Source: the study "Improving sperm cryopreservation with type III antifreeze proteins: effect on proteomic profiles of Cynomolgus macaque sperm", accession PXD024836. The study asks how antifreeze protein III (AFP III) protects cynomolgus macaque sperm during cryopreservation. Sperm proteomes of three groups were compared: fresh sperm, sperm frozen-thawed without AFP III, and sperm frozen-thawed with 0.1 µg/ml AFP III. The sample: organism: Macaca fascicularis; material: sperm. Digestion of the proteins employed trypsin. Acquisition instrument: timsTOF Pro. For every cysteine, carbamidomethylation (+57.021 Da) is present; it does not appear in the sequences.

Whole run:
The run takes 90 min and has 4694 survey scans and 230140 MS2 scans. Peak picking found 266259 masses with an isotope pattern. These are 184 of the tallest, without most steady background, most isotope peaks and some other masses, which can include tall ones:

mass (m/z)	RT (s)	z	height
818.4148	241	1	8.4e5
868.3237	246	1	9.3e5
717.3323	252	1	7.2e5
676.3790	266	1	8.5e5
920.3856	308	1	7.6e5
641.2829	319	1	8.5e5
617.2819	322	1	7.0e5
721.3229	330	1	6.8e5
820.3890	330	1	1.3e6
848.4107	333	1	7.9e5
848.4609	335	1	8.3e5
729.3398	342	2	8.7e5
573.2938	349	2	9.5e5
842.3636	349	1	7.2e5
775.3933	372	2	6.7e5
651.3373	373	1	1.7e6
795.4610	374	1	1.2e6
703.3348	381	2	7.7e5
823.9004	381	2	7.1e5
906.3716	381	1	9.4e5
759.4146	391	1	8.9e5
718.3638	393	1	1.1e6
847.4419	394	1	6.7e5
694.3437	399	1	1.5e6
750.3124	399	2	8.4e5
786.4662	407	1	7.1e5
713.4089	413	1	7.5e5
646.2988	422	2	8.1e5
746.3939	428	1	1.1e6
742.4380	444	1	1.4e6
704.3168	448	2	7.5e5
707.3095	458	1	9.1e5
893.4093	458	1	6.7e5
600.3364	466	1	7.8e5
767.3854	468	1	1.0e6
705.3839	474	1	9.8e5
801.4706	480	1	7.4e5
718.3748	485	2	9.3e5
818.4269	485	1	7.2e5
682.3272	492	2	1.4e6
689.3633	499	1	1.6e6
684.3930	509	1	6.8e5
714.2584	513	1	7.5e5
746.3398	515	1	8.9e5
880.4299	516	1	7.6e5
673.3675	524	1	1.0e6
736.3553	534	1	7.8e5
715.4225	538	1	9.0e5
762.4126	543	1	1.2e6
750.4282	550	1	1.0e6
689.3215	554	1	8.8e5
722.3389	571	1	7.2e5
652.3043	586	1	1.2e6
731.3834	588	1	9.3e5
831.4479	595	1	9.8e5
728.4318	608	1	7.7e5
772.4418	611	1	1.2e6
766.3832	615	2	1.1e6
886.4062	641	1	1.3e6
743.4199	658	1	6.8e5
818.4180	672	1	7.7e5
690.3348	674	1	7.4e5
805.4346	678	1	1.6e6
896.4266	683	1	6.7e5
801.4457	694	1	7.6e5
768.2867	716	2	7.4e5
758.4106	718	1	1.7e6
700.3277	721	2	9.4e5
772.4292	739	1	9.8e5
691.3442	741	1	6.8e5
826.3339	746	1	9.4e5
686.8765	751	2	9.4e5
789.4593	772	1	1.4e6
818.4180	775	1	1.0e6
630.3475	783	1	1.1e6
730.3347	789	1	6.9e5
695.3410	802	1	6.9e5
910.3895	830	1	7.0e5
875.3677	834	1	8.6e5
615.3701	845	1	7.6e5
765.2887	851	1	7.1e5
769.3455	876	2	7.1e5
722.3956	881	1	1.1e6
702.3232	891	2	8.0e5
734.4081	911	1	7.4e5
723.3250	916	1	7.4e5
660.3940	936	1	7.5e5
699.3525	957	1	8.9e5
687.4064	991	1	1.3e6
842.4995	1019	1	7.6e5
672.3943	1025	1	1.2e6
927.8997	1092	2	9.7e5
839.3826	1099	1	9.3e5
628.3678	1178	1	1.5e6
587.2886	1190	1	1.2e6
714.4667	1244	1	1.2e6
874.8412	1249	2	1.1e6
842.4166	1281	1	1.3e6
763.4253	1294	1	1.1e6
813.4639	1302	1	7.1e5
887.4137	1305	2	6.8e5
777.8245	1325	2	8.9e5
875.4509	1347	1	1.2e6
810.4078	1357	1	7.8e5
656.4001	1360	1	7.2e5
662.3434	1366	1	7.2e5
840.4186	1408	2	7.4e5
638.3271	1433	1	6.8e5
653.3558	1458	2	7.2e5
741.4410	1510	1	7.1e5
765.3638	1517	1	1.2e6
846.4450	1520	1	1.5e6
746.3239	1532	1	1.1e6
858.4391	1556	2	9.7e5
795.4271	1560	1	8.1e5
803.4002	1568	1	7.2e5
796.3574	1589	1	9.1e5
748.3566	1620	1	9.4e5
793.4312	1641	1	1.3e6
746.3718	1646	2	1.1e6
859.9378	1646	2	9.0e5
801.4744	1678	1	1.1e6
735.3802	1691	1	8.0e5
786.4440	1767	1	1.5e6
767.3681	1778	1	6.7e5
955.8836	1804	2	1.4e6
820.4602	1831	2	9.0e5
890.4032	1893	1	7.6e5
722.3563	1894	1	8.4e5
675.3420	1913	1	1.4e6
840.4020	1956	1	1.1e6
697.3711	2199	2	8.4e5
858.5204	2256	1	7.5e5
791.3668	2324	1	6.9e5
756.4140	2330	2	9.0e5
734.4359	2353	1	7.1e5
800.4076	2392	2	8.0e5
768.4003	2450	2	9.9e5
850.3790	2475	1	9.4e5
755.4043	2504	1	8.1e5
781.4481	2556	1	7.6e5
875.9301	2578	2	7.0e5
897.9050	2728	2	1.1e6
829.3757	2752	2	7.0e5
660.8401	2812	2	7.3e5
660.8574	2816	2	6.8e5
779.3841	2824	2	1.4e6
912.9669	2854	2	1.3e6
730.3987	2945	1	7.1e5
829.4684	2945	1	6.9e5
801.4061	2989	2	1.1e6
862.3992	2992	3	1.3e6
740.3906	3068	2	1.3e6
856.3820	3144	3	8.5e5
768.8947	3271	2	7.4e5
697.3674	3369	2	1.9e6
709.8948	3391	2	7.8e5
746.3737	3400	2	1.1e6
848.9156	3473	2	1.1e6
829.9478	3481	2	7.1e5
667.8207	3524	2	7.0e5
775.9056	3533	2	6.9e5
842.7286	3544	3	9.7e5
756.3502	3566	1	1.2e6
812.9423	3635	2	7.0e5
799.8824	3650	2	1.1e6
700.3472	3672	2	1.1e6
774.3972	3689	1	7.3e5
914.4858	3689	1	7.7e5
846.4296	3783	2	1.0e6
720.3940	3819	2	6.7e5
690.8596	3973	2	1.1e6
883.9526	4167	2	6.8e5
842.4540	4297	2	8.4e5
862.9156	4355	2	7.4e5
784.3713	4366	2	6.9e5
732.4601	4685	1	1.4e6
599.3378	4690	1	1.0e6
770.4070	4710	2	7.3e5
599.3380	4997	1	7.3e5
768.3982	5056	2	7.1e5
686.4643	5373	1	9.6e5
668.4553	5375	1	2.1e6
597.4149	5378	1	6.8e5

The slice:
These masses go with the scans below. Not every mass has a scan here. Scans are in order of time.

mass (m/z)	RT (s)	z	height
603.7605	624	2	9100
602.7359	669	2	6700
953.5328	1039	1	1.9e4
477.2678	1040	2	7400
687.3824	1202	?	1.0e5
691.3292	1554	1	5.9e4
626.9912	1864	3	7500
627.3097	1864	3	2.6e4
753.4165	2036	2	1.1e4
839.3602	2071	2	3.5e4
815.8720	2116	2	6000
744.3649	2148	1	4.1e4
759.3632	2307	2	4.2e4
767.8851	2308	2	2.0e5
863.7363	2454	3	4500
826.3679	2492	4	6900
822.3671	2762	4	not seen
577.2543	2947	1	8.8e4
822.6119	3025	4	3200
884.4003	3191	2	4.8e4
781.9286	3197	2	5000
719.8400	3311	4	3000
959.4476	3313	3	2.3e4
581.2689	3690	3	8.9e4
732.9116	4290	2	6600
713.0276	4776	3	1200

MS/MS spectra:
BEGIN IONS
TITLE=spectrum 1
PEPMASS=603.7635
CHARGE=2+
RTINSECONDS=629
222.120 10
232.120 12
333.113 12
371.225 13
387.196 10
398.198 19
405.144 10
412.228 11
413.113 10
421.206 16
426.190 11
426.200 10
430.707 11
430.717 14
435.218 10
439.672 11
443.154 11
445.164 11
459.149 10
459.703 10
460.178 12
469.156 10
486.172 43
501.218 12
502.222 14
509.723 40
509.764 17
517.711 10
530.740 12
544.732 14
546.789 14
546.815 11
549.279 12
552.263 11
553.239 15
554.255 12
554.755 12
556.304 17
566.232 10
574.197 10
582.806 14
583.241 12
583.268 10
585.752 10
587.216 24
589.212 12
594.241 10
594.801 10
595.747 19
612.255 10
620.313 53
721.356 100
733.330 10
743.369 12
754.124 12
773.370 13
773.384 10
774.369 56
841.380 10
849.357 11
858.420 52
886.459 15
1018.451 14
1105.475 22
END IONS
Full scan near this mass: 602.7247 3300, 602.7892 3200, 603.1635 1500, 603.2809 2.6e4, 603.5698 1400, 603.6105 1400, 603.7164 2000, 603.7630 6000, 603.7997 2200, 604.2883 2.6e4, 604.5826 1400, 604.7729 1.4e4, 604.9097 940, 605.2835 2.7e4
Interpreted peaks:
y7-NH3++	421.206
b8++	460.178
b4	486.172
y8-NH3++	501.218
y8++	509.723
y9-NH3++	544.732
y4	549.279
y9++	553.239
b5	587.216
y5	620.313
y6	721.356
y7-NH3	841.380
y7	858.420
y8	1018.451
y9	1105.475
Top candidate: TSCHTACTLR (confidence 0.99)

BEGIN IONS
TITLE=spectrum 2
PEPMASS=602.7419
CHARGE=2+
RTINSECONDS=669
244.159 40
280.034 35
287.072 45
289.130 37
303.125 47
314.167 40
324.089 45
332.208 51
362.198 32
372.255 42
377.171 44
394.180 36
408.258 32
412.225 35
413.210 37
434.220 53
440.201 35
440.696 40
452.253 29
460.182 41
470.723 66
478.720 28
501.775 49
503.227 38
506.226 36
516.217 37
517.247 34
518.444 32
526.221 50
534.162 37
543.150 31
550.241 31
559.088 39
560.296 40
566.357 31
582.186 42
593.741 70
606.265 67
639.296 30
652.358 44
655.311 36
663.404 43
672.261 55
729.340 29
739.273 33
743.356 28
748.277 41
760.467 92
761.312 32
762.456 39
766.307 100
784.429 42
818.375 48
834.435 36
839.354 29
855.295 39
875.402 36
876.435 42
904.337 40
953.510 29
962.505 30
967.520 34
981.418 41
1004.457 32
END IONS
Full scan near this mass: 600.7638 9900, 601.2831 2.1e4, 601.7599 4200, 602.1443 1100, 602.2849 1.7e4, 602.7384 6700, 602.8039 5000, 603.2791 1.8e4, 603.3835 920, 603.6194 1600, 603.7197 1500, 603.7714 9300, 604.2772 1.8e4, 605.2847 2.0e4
Interpreted peaks:
y4	434.220
p-H2O++	593.741
y6	606.265
y7	766.307
b7-NH3	855.295
Top candidate: QFYCGDTEGK (confidence 0.55)

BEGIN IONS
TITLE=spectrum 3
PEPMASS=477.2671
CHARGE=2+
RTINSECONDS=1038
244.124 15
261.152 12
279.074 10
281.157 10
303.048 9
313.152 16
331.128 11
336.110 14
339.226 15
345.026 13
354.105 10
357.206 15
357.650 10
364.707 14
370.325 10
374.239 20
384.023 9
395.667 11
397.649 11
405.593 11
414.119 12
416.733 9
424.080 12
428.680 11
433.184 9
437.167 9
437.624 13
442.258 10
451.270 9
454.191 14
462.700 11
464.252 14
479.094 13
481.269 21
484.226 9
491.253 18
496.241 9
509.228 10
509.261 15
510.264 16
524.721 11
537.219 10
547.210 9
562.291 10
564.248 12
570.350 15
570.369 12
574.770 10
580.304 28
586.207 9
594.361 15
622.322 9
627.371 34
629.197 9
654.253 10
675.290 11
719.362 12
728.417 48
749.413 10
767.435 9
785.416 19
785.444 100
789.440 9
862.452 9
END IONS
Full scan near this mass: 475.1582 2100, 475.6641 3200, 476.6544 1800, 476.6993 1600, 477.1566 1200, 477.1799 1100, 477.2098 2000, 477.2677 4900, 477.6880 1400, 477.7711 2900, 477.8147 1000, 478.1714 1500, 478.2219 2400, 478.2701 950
Interpreted peaks:
y2-NH3	244.124
y2	261.152
y3-NH3	357.206
y3	374.239
b7-H2O	562.291
y5	570.369
b7	580.304
y6	627.371
y7	728.417
y8-H2O	767.435
y8	785.444
b9-H2O	789.440
Top candidate: APGTGPVINK (confidence 0.99)

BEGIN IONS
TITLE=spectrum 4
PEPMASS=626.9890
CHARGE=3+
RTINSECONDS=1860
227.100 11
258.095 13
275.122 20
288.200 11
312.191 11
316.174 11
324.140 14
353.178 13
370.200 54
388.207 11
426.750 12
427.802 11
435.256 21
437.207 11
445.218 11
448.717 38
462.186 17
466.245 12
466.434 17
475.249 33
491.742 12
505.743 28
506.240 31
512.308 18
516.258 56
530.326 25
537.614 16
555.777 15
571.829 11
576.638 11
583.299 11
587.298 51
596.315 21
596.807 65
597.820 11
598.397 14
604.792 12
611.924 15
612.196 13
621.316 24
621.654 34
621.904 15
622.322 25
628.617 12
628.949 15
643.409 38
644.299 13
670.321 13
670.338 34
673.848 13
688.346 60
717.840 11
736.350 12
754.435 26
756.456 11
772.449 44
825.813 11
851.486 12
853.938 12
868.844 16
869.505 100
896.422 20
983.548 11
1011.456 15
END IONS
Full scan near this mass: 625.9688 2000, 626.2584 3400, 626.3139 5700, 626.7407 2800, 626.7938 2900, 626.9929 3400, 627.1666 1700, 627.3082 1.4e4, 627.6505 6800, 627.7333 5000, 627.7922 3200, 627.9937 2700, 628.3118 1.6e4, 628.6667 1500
Interpreted peaks:
internal PE	227.100
b2	275.122
y2	288.200
b3-H2O	370.200
b3	388.207
y7++	435.256
b9++	448.717
b10++	505.743
b10++ isotope	506.240
y4-H2O	512.308
b5	516.258
y4	530.326
b6	587.298
y10++	596.315
p-NH3+++	621.316
p-NH3+++ isotope	621.654
y5	643.409
b7-H2O	670.338
y12-NH3++	673.848
b7	688.346
y6-H2O	754.435
y6	772.449
y7-H2O	851.486
y7	869.505
b9	896.422
y8	983.548
Top candidate: HHLGAATPE(-h2o)NPEIELLR (confidence 0.85)

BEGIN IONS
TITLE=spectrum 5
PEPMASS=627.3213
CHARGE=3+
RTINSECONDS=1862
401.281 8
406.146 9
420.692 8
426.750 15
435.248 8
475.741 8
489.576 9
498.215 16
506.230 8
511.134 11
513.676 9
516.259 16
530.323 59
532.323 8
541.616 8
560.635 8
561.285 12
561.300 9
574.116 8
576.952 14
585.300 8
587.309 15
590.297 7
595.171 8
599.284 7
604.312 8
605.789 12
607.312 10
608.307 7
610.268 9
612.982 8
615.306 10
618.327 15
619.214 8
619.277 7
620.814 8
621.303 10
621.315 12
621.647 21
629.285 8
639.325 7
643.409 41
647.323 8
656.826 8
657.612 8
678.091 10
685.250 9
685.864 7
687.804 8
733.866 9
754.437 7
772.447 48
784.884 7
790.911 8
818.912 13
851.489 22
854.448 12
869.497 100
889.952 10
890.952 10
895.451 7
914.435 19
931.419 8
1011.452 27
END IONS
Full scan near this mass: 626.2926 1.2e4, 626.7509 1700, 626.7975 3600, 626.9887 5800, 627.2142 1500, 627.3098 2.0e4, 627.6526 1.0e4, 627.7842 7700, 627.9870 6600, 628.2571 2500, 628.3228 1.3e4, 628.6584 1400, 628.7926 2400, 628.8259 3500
Relative to scan 4, this peptide measures about 1.00 Da heavier. Recurring here: that scan's b5, y4, y5, y6, y7 and y7++. Moved by the same mass, divided by the ion's charge: that scan's b10++ to 506.230.
Interpreted peaks:
y3	401.281
y7++	435.248
b10++	506.230
b5	516.259
y4	530.323
b12-H2O++	610.268
b12++	619.277
p-H2O+++	621.315
p-NH3+++	621.647
y5	643.409
y11++	647.323
y6-H2O	754.437
y6	772.447
y7-H2O	851.489
y7	869.497
b9	914.435
b10	1011.452
Top candidate: HHLGAATPEN(-nh3)PEIELLR (confidence 0.75)

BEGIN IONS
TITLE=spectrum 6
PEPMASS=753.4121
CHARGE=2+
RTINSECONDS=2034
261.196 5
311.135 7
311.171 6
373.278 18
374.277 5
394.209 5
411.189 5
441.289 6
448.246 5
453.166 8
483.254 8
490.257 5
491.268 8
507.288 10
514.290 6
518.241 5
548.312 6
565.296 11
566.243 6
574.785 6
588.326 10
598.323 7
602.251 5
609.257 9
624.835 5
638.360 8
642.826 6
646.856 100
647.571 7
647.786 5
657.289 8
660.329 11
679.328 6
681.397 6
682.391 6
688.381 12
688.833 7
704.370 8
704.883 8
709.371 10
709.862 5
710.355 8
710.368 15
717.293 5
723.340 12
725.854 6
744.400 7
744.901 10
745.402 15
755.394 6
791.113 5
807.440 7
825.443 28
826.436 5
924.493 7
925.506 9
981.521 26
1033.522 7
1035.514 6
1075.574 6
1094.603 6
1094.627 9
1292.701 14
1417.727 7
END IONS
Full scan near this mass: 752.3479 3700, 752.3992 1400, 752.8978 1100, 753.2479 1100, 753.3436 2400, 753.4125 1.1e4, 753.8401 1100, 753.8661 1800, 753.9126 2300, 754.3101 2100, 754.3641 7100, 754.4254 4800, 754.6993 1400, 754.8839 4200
Interpreted peaks:
b3	311.171
y3	373.278
b4-H2O	394.209
internal HEAD	453.166
y9++	491.268
b5-H2O	507.288
b6-NH3	565.296
y11++	598.323
y12-NH3++	638.360
y12++	646.856
b7	681.397
y6	688.381
p-H2O++	744.400
p-NH3++	744.901
p-NH3++ isotope	745.402
y7-H2O	807.440
y7	825.443
y8	924.493
y9	981.521
y10	1094.627
y12	1292.701
Top candidate: VNPTLGVHEADLLK (confidence 0.99)

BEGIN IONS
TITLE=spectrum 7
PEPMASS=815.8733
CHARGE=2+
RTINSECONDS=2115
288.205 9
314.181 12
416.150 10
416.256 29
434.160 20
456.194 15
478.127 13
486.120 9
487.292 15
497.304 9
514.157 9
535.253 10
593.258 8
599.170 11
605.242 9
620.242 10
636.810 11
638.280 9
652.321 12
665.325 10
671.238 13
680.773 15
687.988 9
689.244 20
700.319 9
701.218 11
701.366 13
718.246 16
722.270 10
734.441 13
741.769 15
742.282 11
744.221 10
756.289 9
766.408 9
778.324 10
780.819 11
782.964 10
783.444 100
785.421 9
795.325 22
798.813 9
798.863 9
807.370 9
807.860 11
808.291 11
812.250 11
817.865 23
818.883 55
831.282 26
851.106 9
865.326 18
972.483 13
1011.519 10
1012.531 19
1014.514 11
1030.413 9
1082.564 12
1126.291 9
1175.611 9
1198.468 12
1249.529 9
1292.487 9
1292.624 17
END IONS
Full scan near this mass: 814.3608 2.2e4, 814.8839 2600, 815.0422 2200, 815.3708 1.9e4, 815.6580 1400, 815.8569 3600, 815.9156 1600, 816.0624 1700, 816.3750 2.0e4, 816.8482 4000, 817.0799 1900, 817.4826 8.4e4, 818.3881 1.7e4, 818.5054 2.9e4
Interpreted peaks:
y2	288.205
y3	416.256
y4	487.292
b6	620.242
y12++	665.325
y7-NH3	766.408
y7	783.444
p-NH3++	807.370
b8-NH3	831.282
y9	1011.519
y10	1082.564
b12-NH3	1198.468
Top candidate: SVDCSANNPAQAQLR (confidence 0.99)

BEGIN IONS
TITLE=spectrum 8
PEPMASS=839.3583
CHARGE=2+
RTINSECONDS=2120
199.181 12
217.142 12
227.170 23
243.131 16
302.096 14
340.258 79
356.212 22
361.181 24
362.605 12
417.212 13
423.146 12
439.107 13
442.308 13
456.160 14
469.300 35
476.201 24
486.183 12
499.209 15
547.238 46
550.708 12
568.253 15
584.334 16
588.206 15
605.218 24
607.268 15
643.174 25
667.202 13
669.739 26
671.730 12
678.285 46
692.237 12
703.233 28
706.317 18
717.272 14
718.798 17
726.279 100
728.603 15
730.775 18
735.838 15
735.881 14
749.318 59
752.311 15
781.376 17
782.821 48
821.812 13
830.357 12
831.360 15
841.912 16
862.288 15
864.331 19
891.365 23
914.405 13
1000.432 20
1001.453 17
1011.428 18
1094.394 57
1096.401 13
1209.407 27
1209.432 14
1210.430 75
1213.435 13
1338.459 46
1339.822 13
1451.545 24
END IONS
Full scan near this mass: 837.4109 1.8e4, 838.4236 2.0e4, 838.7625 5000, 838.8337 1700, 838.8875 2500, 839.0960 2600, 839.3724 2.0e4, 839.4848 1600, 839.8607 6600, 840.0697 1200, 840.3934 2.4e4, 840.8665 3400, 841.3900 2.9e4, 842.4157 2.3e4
Interpreted peaks:
a2	199.181
b2	227.170
internal LE	243.131
internal N(deam)DA	302.096
b3	340.258
y3	361.181
b4	469.300
y4	476.201
y5	547.238
b5	584.334
y11++	605.218
y12++	669.739
y6	678.285
y13-H2O++	717.272
y13++	726.279
y7	749.318
y14++	782.821
p-H2O++	830.357
y8	864.331
b9	1000.432
y10	1094.394
y11	1209.432
y12	1338.459
y13	1451.545
Top candidate: IILEDDN(deam)DAMADADR (confidence 0.95)

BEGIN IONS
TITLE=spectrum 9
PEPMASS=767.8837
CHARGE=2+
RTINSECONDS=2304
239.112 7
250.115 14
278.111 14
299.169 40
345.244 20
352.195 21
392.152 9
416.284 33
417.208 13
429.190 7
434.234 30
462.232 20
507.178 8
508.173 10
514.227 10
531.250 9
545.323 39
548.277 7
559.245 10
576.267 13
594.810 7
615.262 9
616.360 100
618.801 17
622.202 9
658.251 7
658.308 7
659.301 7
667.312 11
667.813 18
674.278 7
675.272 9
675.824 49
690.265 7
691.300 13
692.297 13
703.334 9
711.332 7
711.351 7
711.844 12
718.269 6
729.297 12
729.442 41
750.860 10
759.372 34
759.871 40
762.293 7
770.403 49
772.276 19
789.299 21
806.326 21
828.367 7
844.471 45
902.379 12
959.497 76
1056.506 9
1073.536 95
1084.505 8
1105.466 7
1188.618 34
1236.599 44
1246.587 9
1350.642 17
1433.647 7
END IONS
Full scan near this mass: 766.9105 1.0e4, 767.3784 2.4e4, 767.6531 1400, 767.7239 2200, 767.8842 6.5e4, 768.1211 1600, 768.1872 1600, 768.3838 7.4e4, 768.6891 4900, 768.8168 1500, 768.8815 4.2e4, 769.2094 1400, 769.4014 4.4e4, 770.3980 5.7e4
Interpreted peaks:
internal NY-CO	250.115
internal NY	278.111
b3	299.169
y3	345.244
internal NYN	392.152
y4	416.284
a4	434.234
b4	462.232
internal NYND	507.178
y5	545.323
a5	548.277
b5-NH3	559.245
b5	576.267
y6	616.360
y11++	618.801
y12-NH3++	667.312
y12-NH3++ isotope	667.813
b6-NH3	674.278
y12++	675.824
b6	691.300
y13++	711.351
y7	729.442
p-NH3++	759.372
p-NH3++ isotope	759.871
b7-NH3	789.299
b7	806.326
y8	844.471
b8-NH3	902.379
y9	959.497
y10-NH3	1056.506
y10	1073.536
y11	1236.599
y12	1350.642
Top candidate: LANYNDDLAEAVVK (confidence 0.99)

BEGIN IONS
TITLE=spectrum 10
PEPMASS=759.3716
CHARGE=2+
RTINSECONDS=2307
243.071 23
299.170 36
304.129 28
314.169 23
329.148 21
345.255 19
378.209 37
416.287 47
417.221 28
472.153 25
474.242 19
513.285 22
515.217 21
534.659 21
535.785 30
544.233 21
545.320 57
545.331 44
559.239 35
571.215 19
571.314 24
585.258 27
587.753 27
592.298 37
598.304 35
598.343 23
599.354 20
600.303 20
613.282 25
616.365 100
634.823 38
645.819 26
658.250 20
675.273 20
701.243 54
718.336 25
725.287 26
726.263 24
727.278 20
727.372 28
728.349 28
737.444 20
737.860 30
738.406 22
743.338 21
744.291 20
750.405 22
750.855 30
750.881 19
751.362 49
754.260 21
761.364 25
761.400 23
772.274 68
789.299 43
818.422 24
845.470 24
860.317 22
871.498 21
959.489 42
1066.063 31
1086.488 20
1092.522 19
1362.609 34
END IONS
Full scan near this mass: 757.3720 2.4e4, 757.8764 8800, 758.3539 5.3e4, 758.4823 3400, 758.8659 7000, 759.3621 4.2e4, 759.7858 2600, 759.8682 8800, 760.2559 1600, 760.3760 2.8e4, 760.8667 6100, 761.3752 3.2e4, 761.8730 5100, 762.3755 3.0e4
Relative to scan 9, the neutral mass is about 17.02 Da lighter. The peaks in common include that scan's b3, y4, y5, y6 and y9. Shifted by that mass: that scan's b7 to 789.299.
Interpreted peaks:
b3	299.170
internal LAE	314.169
y3	345.255
y4	416.287
y5	545.331
y6	616.365
p-NH3++	750.855
p-NH3++ isotope	751.362
b7-NH3	772.274
b7	789.299
y9	959.489
Top candidate: LANYN(-nh3)DDLAEAVVK (confidence 0.70)

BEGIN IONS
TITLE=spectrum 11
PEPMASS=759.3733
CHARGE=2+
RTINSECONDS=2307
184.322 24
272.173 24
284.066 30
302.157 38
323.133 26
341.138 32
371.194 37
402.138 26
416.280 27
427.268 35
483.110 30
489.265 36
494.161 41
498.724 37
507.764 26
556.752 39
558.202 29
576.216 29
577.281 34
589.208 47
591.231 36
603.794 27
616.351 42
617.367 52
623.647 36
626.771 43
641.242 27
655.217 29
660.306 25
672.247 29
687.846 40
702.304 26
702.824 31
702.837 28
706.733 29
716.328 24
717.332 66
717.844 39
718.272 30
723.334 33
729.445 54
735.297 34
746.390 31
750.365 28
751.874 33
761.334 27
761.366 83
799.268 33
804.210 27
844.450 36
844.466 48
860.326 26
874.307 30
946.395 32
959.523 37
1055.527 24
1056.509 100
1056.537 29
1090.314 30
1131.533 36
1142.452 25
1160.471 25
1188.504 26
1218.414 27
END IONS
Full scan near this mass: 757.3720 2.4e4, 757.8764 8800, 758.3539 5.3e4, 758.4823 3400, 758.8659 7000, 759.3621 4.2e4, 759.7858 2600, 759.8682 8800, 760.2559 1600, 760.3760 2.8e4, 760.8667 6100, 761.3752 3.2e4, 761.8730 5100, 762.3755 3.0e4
Interpreted peaks:
y4	416.280
y6	616.351
y13++	702.837
y7	729.445
p-H2O++	750.365
y8	844.466
y10	1056.509
Top candidate: LANYN(-nh3)DDLAEAVVK (confidence 0.35)

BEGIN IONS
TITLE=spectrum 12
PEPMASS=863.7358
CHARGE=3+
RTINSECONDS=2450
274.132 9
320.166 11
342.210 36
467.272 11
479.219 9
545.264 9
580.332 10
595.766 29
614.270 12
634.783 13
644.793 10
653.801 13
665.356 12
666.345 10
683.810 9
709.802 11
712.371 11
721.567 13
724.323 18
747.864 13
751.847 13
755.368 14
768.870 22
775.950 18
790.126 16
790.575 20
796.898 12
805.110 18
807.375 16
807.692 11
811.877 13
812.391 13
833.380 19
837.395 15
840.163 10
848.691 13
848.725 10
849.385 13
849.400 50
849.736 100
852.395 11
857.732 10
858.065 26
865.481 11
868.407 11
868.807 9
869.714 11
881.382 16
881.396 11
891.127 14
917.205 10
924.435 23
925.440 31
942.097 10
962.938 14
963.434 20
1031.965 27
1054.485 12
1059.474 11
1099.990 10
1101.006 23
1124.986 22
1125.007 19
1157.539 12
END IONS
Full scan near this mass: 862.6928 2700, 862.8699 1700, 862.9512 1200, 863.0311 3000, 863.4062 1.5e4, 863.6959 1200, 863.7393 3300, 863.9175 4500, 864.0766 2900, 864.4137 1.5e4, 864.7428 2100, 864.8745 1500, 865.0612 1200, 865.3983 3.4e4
Interpreted peaks:
b3	342.210
y10++	595.766
b10-H2O++	634.783
b5	665.356
y6	724.323
b12++	768.870
b13++	833.380
y7	837.395
p-H2O+++	857.732
p-NH3+++	858.065
b14-NH3++	868.407
y15++	881.396
y8	924.435
b7-NH3	925.440
y16++	962.938
y16++ isotope	963.434
b8-NH3	1054.485
b18++	1099.990
Top candidate: AVK(carb)WHYNEQSLHESLFGEESR (confidence 0.25); alternatively (carb)-AVKWHYNEQSLHESLFGEESR (confidence 0.10)
The peaks do not settle the modification site.

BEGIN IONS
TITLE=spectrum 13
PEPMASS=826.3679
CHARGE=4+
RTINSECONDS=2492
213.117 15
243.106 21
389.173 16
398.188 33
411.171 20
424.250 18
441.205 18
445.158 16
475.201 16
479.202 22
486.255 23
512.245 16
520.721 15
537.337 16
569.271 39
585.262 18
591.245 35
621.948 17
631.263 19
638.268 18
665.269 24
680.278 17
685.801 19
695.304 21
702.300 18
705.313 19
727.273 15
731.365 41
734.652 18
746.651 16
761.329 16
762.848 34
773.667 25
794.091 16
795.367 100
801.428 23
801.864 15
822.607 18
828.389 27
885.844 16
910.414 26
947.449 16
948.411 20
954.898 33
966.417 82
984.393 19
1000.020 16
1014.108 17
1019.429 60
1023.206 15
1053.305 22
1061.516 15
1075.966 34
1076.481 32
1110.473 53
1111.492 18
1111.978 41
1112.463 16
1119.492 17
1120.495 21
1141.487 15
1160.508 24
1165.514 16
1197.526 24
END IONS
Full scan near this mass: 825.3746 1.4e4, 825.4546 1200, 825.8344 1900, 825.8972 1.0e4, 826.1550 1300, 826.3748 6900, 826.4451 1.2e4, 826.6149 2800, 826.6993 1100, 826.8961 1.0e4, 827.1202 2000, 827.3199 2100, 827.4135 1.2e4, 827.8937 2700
Interpreted peaks:
y7-H2O++	389.173
y7++	398.188
b3	411.171
y3	441.205
y9-NH3++	475.201
y4	512.245
b9-NH3++	520.721
y5	569.271
b6-H2O	665.269
y7-CH4SO	731.365
b19+++	746.651
y7	795.367
y15-H2O++	801.864
y9-H2O	948.411
b16++	954.898
y9	966.417
b17++	1019.429
b18++	1075.966
b19-H2O++	1110.473
b19++	1119.492
b20-NH3++	1160.508
y21-NH3++	1165.514
b21++	1197.526
Top candidate: LHCNSACLTNTIHCPEELSVGNPEGAFM(ox)K (confidence 0.90)

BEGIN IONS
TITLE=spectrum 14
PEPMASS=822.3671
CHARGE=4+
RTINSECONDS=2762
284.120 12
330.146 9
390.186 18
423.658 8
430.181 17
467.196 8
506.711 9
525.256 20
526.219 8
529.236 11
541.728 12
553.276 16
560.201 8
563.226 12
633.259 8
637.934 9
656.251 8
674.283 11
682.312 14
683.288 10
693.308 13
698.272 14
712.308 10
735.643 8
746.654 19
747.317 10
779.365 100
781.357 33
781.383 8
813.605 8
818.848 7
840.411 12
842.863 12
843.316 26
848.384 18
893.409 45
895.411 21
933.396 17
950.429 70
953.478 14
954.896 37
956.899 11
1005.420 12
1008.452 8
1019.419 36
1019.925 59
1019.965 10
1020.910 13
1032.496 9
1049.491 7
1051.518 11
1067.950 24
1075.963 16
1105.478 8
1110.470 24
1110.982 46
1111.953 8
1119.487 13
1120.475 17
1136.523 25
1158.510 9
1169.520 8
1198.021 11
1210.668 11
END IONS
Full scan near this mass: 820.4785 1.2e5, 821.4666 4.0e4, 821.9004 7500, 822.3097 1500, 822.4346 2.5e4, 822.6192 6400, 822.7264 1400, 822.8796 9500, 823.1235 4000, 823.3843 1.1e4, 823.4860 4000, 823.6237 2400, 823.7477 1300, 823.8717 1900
Relative to scan 13, the neutral mass is about 16.00 Da lighter. The peaks in common include scan 13's b16++, b17++, b18++, b19++ and b19+++. Moved by the same mass, divided by the ion's charge: scan 13's y5 to 553.276, y7 to 779.365, y7++ to 390.186, y9 to 950.429.
Interpreted peaks:
internal PEG	284.120
y7++	390.186
y9-NH3++	467.196
y10++	525.256
b9++	529.236
y5	553.276
internal PEGAFM	633.259
y6	682.312
b6	683.288
b12++	693.308
b19+++	746.654
y7	779.365
b7	843.316
y8	893.409
y9-NH3	933.396
y9	950.429
b16++	954.896
b17++	1019.419
b17++ isotope	1019.925
y10-NH3	1032.496
y10	1049.491
b18++	1075.963
b19-H2O++	1110.470
b19-NH3++	1110.982
b19++	1119.487
y11	1136.523
Top candidate: LHCNSACLTNTIHCPEELSVGNPEGAFMK (confidence 0.90)

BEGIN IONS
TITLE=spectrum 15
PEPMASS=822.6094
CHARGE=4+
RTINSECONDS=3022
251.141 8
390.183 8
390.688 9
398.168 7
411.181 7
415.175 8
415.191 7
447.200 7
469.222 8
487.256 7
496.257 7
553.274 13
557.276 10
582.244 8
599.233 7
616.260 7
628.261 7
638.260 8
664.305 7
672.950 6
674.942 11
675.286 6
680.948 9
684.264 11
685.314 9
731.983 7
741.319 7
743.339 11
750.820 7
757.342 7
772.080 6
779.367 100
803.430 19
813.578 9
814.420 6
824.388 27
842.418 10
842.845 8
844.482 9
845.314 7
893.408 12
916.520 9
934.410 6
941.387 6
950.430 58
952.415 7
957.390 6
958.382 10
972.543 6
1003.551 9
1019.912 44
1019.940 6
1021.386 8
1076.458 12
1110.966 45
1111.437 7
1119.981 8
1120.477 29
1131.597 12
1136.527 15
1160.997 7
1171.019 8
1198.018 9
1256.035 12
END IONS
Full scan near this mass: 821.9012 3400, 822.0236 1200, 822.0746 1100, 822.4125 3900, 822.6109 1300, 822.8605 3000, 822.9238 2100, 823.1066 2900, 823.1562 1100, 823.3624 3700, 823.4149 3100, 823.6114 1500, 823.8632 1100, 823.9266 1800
Relative to scan 14, the neutral mass is about 0.97 Da heavier. The peaks in common include that scan's y5, y7, y7++, y8, y9 and y11. Moved by the same mass, divided by the ion's charge: scan 14's b6 to 684.264, b17++ to 1019.912, b18++ to 1076.458, b19++ to 1119.981.
Interpreted peaks:
y7++	390.183
b3	411.181
y8++	447.200
internal PEEL	469.222
y4	496.257
y5	553.274
b11-H2O++	628.261
y6-H2O	664.305
b6	684.264
y7	779.367
y8	893.408
y9	950.430
b8	957.390
b17++	1019.912
b18++	1076.458
b19-H2O++	1110.966
b19++	1119.981
y11	1136.527
b20-NH3++	1160.997
b21++	1198.018
Top candidate: LHCN(deam)SACLTNTIHCPEELSVGNPEGAFMK (confidence 0.80)

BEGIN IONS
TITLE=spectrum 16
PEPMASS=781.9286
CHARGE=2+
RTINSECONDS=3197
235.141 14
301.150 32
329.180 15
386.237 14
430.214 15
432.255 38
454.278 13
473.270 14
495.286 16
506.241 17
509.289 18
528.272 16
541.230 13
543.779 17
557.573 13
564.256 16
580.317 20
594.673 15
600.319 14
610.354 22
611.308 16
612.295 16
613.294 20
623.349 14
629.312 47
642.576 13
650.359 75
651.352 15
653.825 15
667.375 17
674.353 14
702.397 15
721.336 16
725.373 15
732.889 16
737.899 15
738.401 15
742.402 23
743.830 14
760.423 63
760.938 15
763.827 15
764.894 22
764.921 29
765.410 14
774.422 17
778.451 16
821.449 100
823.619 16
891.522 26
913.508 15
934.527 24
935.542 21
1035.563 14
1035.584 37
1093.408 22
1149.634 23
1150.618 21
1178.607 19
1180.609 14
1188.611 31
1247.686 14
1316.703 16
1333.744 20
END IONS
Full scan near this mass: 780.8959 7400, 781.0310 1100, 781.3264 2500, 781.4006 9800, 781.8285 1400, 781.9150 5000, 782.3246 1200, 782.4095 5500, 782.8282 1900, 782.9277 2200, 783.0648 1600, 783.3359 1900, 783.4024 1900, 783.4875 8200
Interpreted peaks:
b3	301.150
internal LNT	329.180
internal TLK(carb)	386.237
y4	432.255
y9-H2O++	509.289
b5	528.272
b6-H2O	611.308
b6-NH3	612.295
y11-NH3++	623.349
b6	629.312
y6	650.359
y12++	667.375
b7-NH3	725.373
b7	742.402
y7	821.449
b8	913.508
y8	934.527
y9	1035.584
y10	1149.634
y12-NH3	1316.703
y12	1333.744
Top candidate: TQALNTLK(carb)AFSGIR (confidence 0.90)

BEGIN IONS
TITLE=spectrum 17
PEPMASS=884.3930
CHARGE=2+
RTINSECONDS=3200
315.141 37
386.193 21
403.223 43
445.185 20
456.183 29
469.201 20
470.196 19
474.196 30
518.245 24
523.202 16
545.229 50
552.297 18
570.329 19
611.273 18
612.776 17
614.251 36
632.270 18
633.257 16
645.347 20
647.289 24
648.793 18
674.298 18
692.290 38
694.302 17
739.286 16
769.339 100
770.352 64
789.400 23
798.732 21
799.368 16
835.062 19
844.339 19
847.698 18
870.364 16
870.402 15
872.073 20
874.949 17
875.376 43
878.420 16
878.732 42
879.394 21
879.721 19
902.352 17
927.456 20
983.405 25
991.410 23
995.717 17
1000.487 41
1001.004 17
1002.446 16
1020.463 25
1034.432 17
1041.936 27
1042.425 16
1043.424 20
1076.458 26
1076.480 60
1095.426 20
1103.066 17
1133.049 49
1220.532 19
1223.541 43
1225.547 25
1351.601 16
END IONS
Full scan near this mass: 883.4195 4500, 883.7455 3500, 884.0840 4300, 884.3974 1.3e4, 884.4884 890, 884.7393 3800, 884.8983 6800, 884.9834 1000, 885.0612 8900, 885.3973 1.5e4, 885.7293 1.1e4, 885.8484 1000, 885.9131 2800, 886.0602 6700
Interpreted peaks:
internal WGA	315.141
y3-NH3	386.193
y3	403.223
internal SLED	445.185
b4-H2O	456.183
b4	474.196
b5	545.229
y5	645.347
b6-H2O	674.298
b6	692.290
y14++	769.339
y7	789.400
p-H2O++	875.376
y9-NH3	1002.446
y10	1076.480
y11	1223.541
y13	1351.601
Top candidate: TEWGAFGDDGSLEDIR (confidence 0.90)

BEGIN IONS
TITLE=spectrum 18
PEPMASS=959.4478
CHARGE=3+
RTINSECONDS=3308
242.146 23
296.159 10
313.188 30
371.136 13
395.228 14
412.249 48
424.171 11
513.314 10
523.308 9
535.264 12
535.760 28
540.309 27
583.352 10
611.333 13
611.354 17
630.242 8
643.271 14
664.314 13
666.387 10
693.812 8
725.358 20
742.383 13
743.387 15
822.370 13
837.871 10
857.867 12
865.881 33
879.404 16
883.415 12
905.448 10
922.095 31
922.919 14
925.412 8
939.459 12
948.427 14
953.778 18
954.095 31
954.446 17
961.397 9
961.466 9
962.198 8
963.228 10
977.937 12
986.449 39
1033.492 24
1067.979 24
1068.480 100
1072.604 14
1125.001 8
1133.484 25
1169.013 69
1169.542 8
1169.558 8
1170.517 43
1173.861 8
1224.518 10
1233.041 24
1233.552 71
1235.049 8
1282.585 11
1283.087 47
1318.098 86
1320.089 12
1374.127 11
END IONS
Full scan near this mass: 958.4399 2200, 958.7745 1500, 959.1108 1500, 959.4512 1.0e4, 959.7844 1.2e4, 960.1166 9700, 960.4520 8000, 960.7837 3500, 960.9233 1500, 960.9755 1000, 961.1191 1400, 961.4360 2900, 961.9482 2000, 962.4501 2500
Interpreted peaks:
b2	242.146
b3-NH3	296.159
b3	313.188
b4-NH3	395.228
b4	412.249
b5	540.309
a6	583.352
b6	611.354
y11++	693.812
b7-NH3	725.358
b7	742.383
y13++	822.370
y14++	865.881
b8	905.448
p-NH3+++	953.778
b17-NH3++	977.937
b17++	986.449
y8	1033.492
y17++	1067.979
y18-NH3++	1125.001
y18++	1133.484
y19++	1169.013
y20-NH3++	1224.518
y20++	1233.041
y21++	1282.585
y22++	1318.098
Top candidate: LQAVQAMYQISQEEHSQLQEQMEK (confidence 0.99)

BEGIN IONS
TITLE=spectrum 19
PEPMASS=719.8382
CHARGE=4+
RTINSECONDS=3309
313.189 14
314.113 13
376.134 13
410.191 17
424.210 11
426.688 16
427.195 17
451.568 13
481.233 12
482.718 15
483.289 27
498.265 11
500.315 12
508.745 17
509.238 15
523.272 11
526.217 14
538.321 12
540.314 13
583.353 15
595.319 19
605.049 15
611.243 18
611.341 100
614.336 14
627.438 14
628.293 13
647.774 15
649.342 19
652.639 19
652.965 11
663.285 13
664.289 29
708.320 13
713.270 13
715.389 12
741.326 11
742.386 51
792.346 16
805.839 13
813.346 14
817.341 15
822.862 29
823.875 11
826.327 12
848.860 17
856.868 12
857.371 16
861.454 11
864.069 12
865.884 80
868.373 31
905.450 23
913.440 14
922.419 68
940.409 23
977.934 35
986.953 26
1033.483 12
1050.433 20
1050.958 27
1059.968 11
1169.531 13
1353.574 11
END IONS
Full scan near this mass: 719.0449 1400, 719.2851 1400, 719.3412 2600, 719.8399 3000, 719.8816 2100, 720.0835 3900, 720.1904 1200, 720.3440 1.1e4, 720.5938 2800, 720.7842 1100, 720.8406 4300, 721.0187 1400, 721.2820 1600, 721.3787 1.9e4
The same neutral mass as scan 18, at another charge and at about the same time. Recurring here: scan 18's b3, b5, b6, b7, b8, y8 and y14++.
Interpreted peaks:
b3	313.189
y8-NH3++	508.745
b5	540.314
a6	583.353
b6	611.341
y5	664.289
b7	742.386
y6	792.346
y13-H2O++	813.346
y14-H2O++	856.868
y14-NH3++	857.371
y14++	865.884
b8	905.450
b16-H2O++	913.440
b16++	922.419
b17-NH3++	977.934
y8	1033.483
Top candidate: LQAVQAMYQISQEEHSQLQEQMEK (confidence 0.90)

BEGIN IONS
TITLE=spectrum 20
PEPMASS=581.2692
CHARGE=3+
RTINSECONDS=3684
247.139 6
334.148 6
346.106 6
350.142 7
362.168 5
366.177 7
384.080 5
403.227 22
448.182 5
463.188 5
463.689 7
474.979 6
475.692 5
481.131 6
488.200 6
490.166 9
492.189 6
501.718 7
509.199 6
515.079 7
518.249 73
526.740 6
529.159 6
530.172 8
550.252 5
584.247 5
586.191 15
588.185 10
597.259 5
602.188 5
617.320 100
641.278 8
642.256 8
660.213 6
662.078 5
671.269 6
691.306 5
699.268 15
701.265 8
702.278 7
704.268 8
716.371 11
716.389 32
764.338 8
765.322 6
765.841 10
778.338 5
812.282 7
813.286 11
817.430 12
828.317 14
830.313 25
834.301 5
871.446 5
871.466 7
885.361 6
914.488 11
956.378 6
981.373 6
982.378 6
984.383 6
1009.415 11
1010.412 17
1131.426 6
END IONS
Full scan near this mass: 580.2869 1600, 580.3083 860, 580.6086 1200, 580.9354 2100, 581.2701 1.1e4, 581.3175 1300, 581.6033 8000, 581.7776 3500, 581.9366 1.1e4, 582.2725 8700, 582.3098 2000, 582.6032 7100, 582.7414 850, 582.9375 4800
Interpreted peaks: none
Top candidate: GLGMVDHACNPSTLGGR (confidence 0.55); alternatively DASSSPASTASSASSTSLK (confidence 0.10)
More than one peptide fits the precursor and some of the fragments.

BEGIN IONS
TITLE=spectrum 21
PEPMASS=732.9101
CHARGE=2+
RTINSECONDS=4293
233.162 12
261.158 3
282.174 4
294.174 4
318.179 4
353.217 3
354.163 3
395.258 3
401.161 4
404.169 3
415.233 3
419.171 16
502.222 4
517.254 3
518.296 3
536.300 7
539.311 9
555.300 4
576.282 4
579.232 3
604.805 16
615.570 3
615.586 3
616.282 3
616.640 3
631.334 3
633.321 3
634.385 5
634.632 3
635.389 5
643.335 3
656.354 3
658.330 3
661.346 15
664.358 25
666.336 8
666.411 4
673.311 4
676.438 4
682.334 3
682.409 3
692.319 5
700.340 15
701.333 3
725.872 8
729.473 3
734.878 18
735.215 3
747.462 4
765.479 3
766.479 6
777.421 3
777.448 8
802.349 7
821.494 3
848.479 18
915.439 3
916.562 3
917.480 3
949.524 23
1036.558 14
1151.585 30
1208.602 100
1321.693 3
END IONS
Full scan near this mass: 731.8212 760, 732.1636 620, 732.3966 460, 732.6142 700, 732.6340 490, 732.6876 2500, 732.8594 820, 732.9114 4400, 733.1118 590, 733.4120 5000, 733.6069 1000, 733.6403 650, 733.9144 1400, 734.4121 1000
Interpreted peaks:
b4	395.258
y4-H2O	401.161
y4	419.171
b7	666.411
y7-H2O	682.334
y7	700.340
b8-H2O	747.462
b8	765.479
Top candidate: LLPALASVPALPSES (confidence 0.90)

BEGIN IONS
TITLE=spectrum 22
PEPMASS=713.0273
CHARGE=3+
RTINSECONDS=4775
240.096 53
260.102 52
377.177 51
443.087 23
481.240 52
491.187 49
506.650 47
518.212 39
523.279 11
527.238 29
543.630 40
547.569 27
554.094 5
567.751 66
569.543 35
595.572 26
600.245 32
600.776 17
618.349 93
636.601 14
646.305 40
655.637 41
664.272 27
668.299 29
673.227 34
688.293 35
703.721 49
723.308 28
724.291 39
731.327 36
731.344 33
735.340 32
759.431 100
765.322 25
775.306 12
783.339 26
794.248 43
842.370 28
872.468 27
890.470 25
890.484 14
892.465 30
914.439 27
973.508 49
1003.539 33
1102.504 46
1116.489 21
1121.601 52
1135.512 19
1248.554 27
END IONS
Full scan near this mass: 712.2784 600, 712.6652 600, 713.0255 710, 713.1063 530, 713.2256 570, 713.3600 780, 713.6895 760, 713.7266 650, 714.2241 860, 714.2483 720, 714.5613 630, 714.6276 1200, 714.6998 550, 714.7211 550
Interpreted peaks:
b2	260.102
b6	731.344
y7	759.431
y8-H2O	872.468
y8	890.470
y17++	1003.539
b9-H2O	1116.489
Top candidate: MQQEITFQQIMSQIANVK (confidence 0.90)

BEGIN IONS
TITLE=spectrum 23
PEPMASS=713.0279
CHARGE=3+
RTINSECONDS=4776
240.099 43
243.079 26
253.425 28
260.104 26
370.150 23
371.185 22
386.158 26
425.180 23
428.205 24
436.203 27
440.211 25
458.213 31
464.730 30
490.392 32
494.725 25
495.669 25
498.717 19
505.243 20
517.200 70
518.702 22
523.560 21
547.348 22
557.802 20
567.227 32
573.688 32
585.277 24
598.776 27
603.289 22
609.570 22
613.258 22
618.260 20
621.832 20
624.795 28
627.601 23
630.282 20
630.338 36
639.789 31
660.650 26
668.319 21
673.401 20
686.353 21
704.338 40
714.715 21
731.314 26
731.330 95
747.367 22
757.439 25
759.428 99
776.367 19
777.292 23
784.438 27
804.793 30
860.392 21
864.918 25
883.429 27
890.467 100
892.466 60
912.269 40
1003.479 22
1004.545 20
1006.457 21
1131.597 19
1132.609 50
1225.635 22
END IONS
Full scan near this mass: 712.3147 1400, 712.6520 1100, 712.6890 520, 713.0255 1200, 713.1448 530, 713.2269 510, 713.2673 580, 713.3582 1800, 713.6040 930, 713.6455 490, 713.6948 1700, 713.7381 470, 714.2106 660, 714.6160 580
Same precursor as scan 22 and at about the same time. Shared peaks include that scan's b2, b6, y7 and y8.
Interpreted peaks:
b2-NH3	243.079
b2	260.104
b3-H2O	370.150
b4	517.200
y10-NH3++	557.802
b5-NH3	613.258
y11-NH3++	621.832
b5	630.282
y11++	630.338
b6	731.330
y7	759.428
b7-H2O	860.392
y8	890.467
b8	1006.457
y10	1131.597
Top candidate: MQQEITFQQIMSQIANVK (confidence 0.90)

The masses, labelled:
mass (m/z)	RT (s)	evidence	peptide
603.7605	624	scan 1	TSCHTACTLR
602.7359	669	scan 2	QFYCGDTEGK (uncertain)
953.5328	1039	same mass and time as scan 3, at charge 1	APGTGPVINK
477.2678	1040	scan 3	APGTGPVINK
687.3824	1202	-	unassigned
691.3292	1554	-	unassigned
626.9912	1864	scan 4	HHLGAATPE(-h2o)NPEIELLR
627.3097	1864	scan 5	HHLGAATPEN(-nh3)PEIELLR (uncertain)
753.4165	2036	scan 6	VNPTLGVHEADLLK
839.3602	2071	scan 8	IILEDDN(deam)DAMADADR
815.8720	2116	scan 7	SVDCSANNPAQAQLR
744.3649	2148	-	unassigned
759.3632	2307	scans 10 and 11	LANYN(-nh3)DDLAEAVVK (uncertain)
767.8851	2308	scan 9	LANYNDDLAEAVVK
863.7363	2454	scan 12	AVK(carb)WHYNEQSLHESLFGEESR (only a guess)
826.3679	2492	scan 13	LHCNSACLTNTIHCPEELSVGNPEGAFM(ox)K
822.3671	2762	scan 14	LHCNSACLTNTIHCPEELSVGNPEGAFMK
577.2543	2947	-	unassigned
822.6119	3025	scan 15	LHCN(deam)SACLTNTIHCPEELSVGNPEGAFMK (uncertain)
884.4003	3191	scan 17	TEWGAFGDDGSLEDIR
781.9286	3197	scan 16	TQALNTLK(carb)AFSGIR
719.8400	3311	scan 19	LQAVQAMYQISQEEHSQLQEQMEK
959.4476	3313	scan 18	LQAVQAMYQISQEEHSQLQEQMEK
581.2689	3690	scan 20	GLGMVDHACNPSTLGGR (uncertain)
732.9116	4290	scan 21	LLPALASVPALPSES
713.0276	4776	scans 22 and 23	MQQEITFQQIMSQIANVK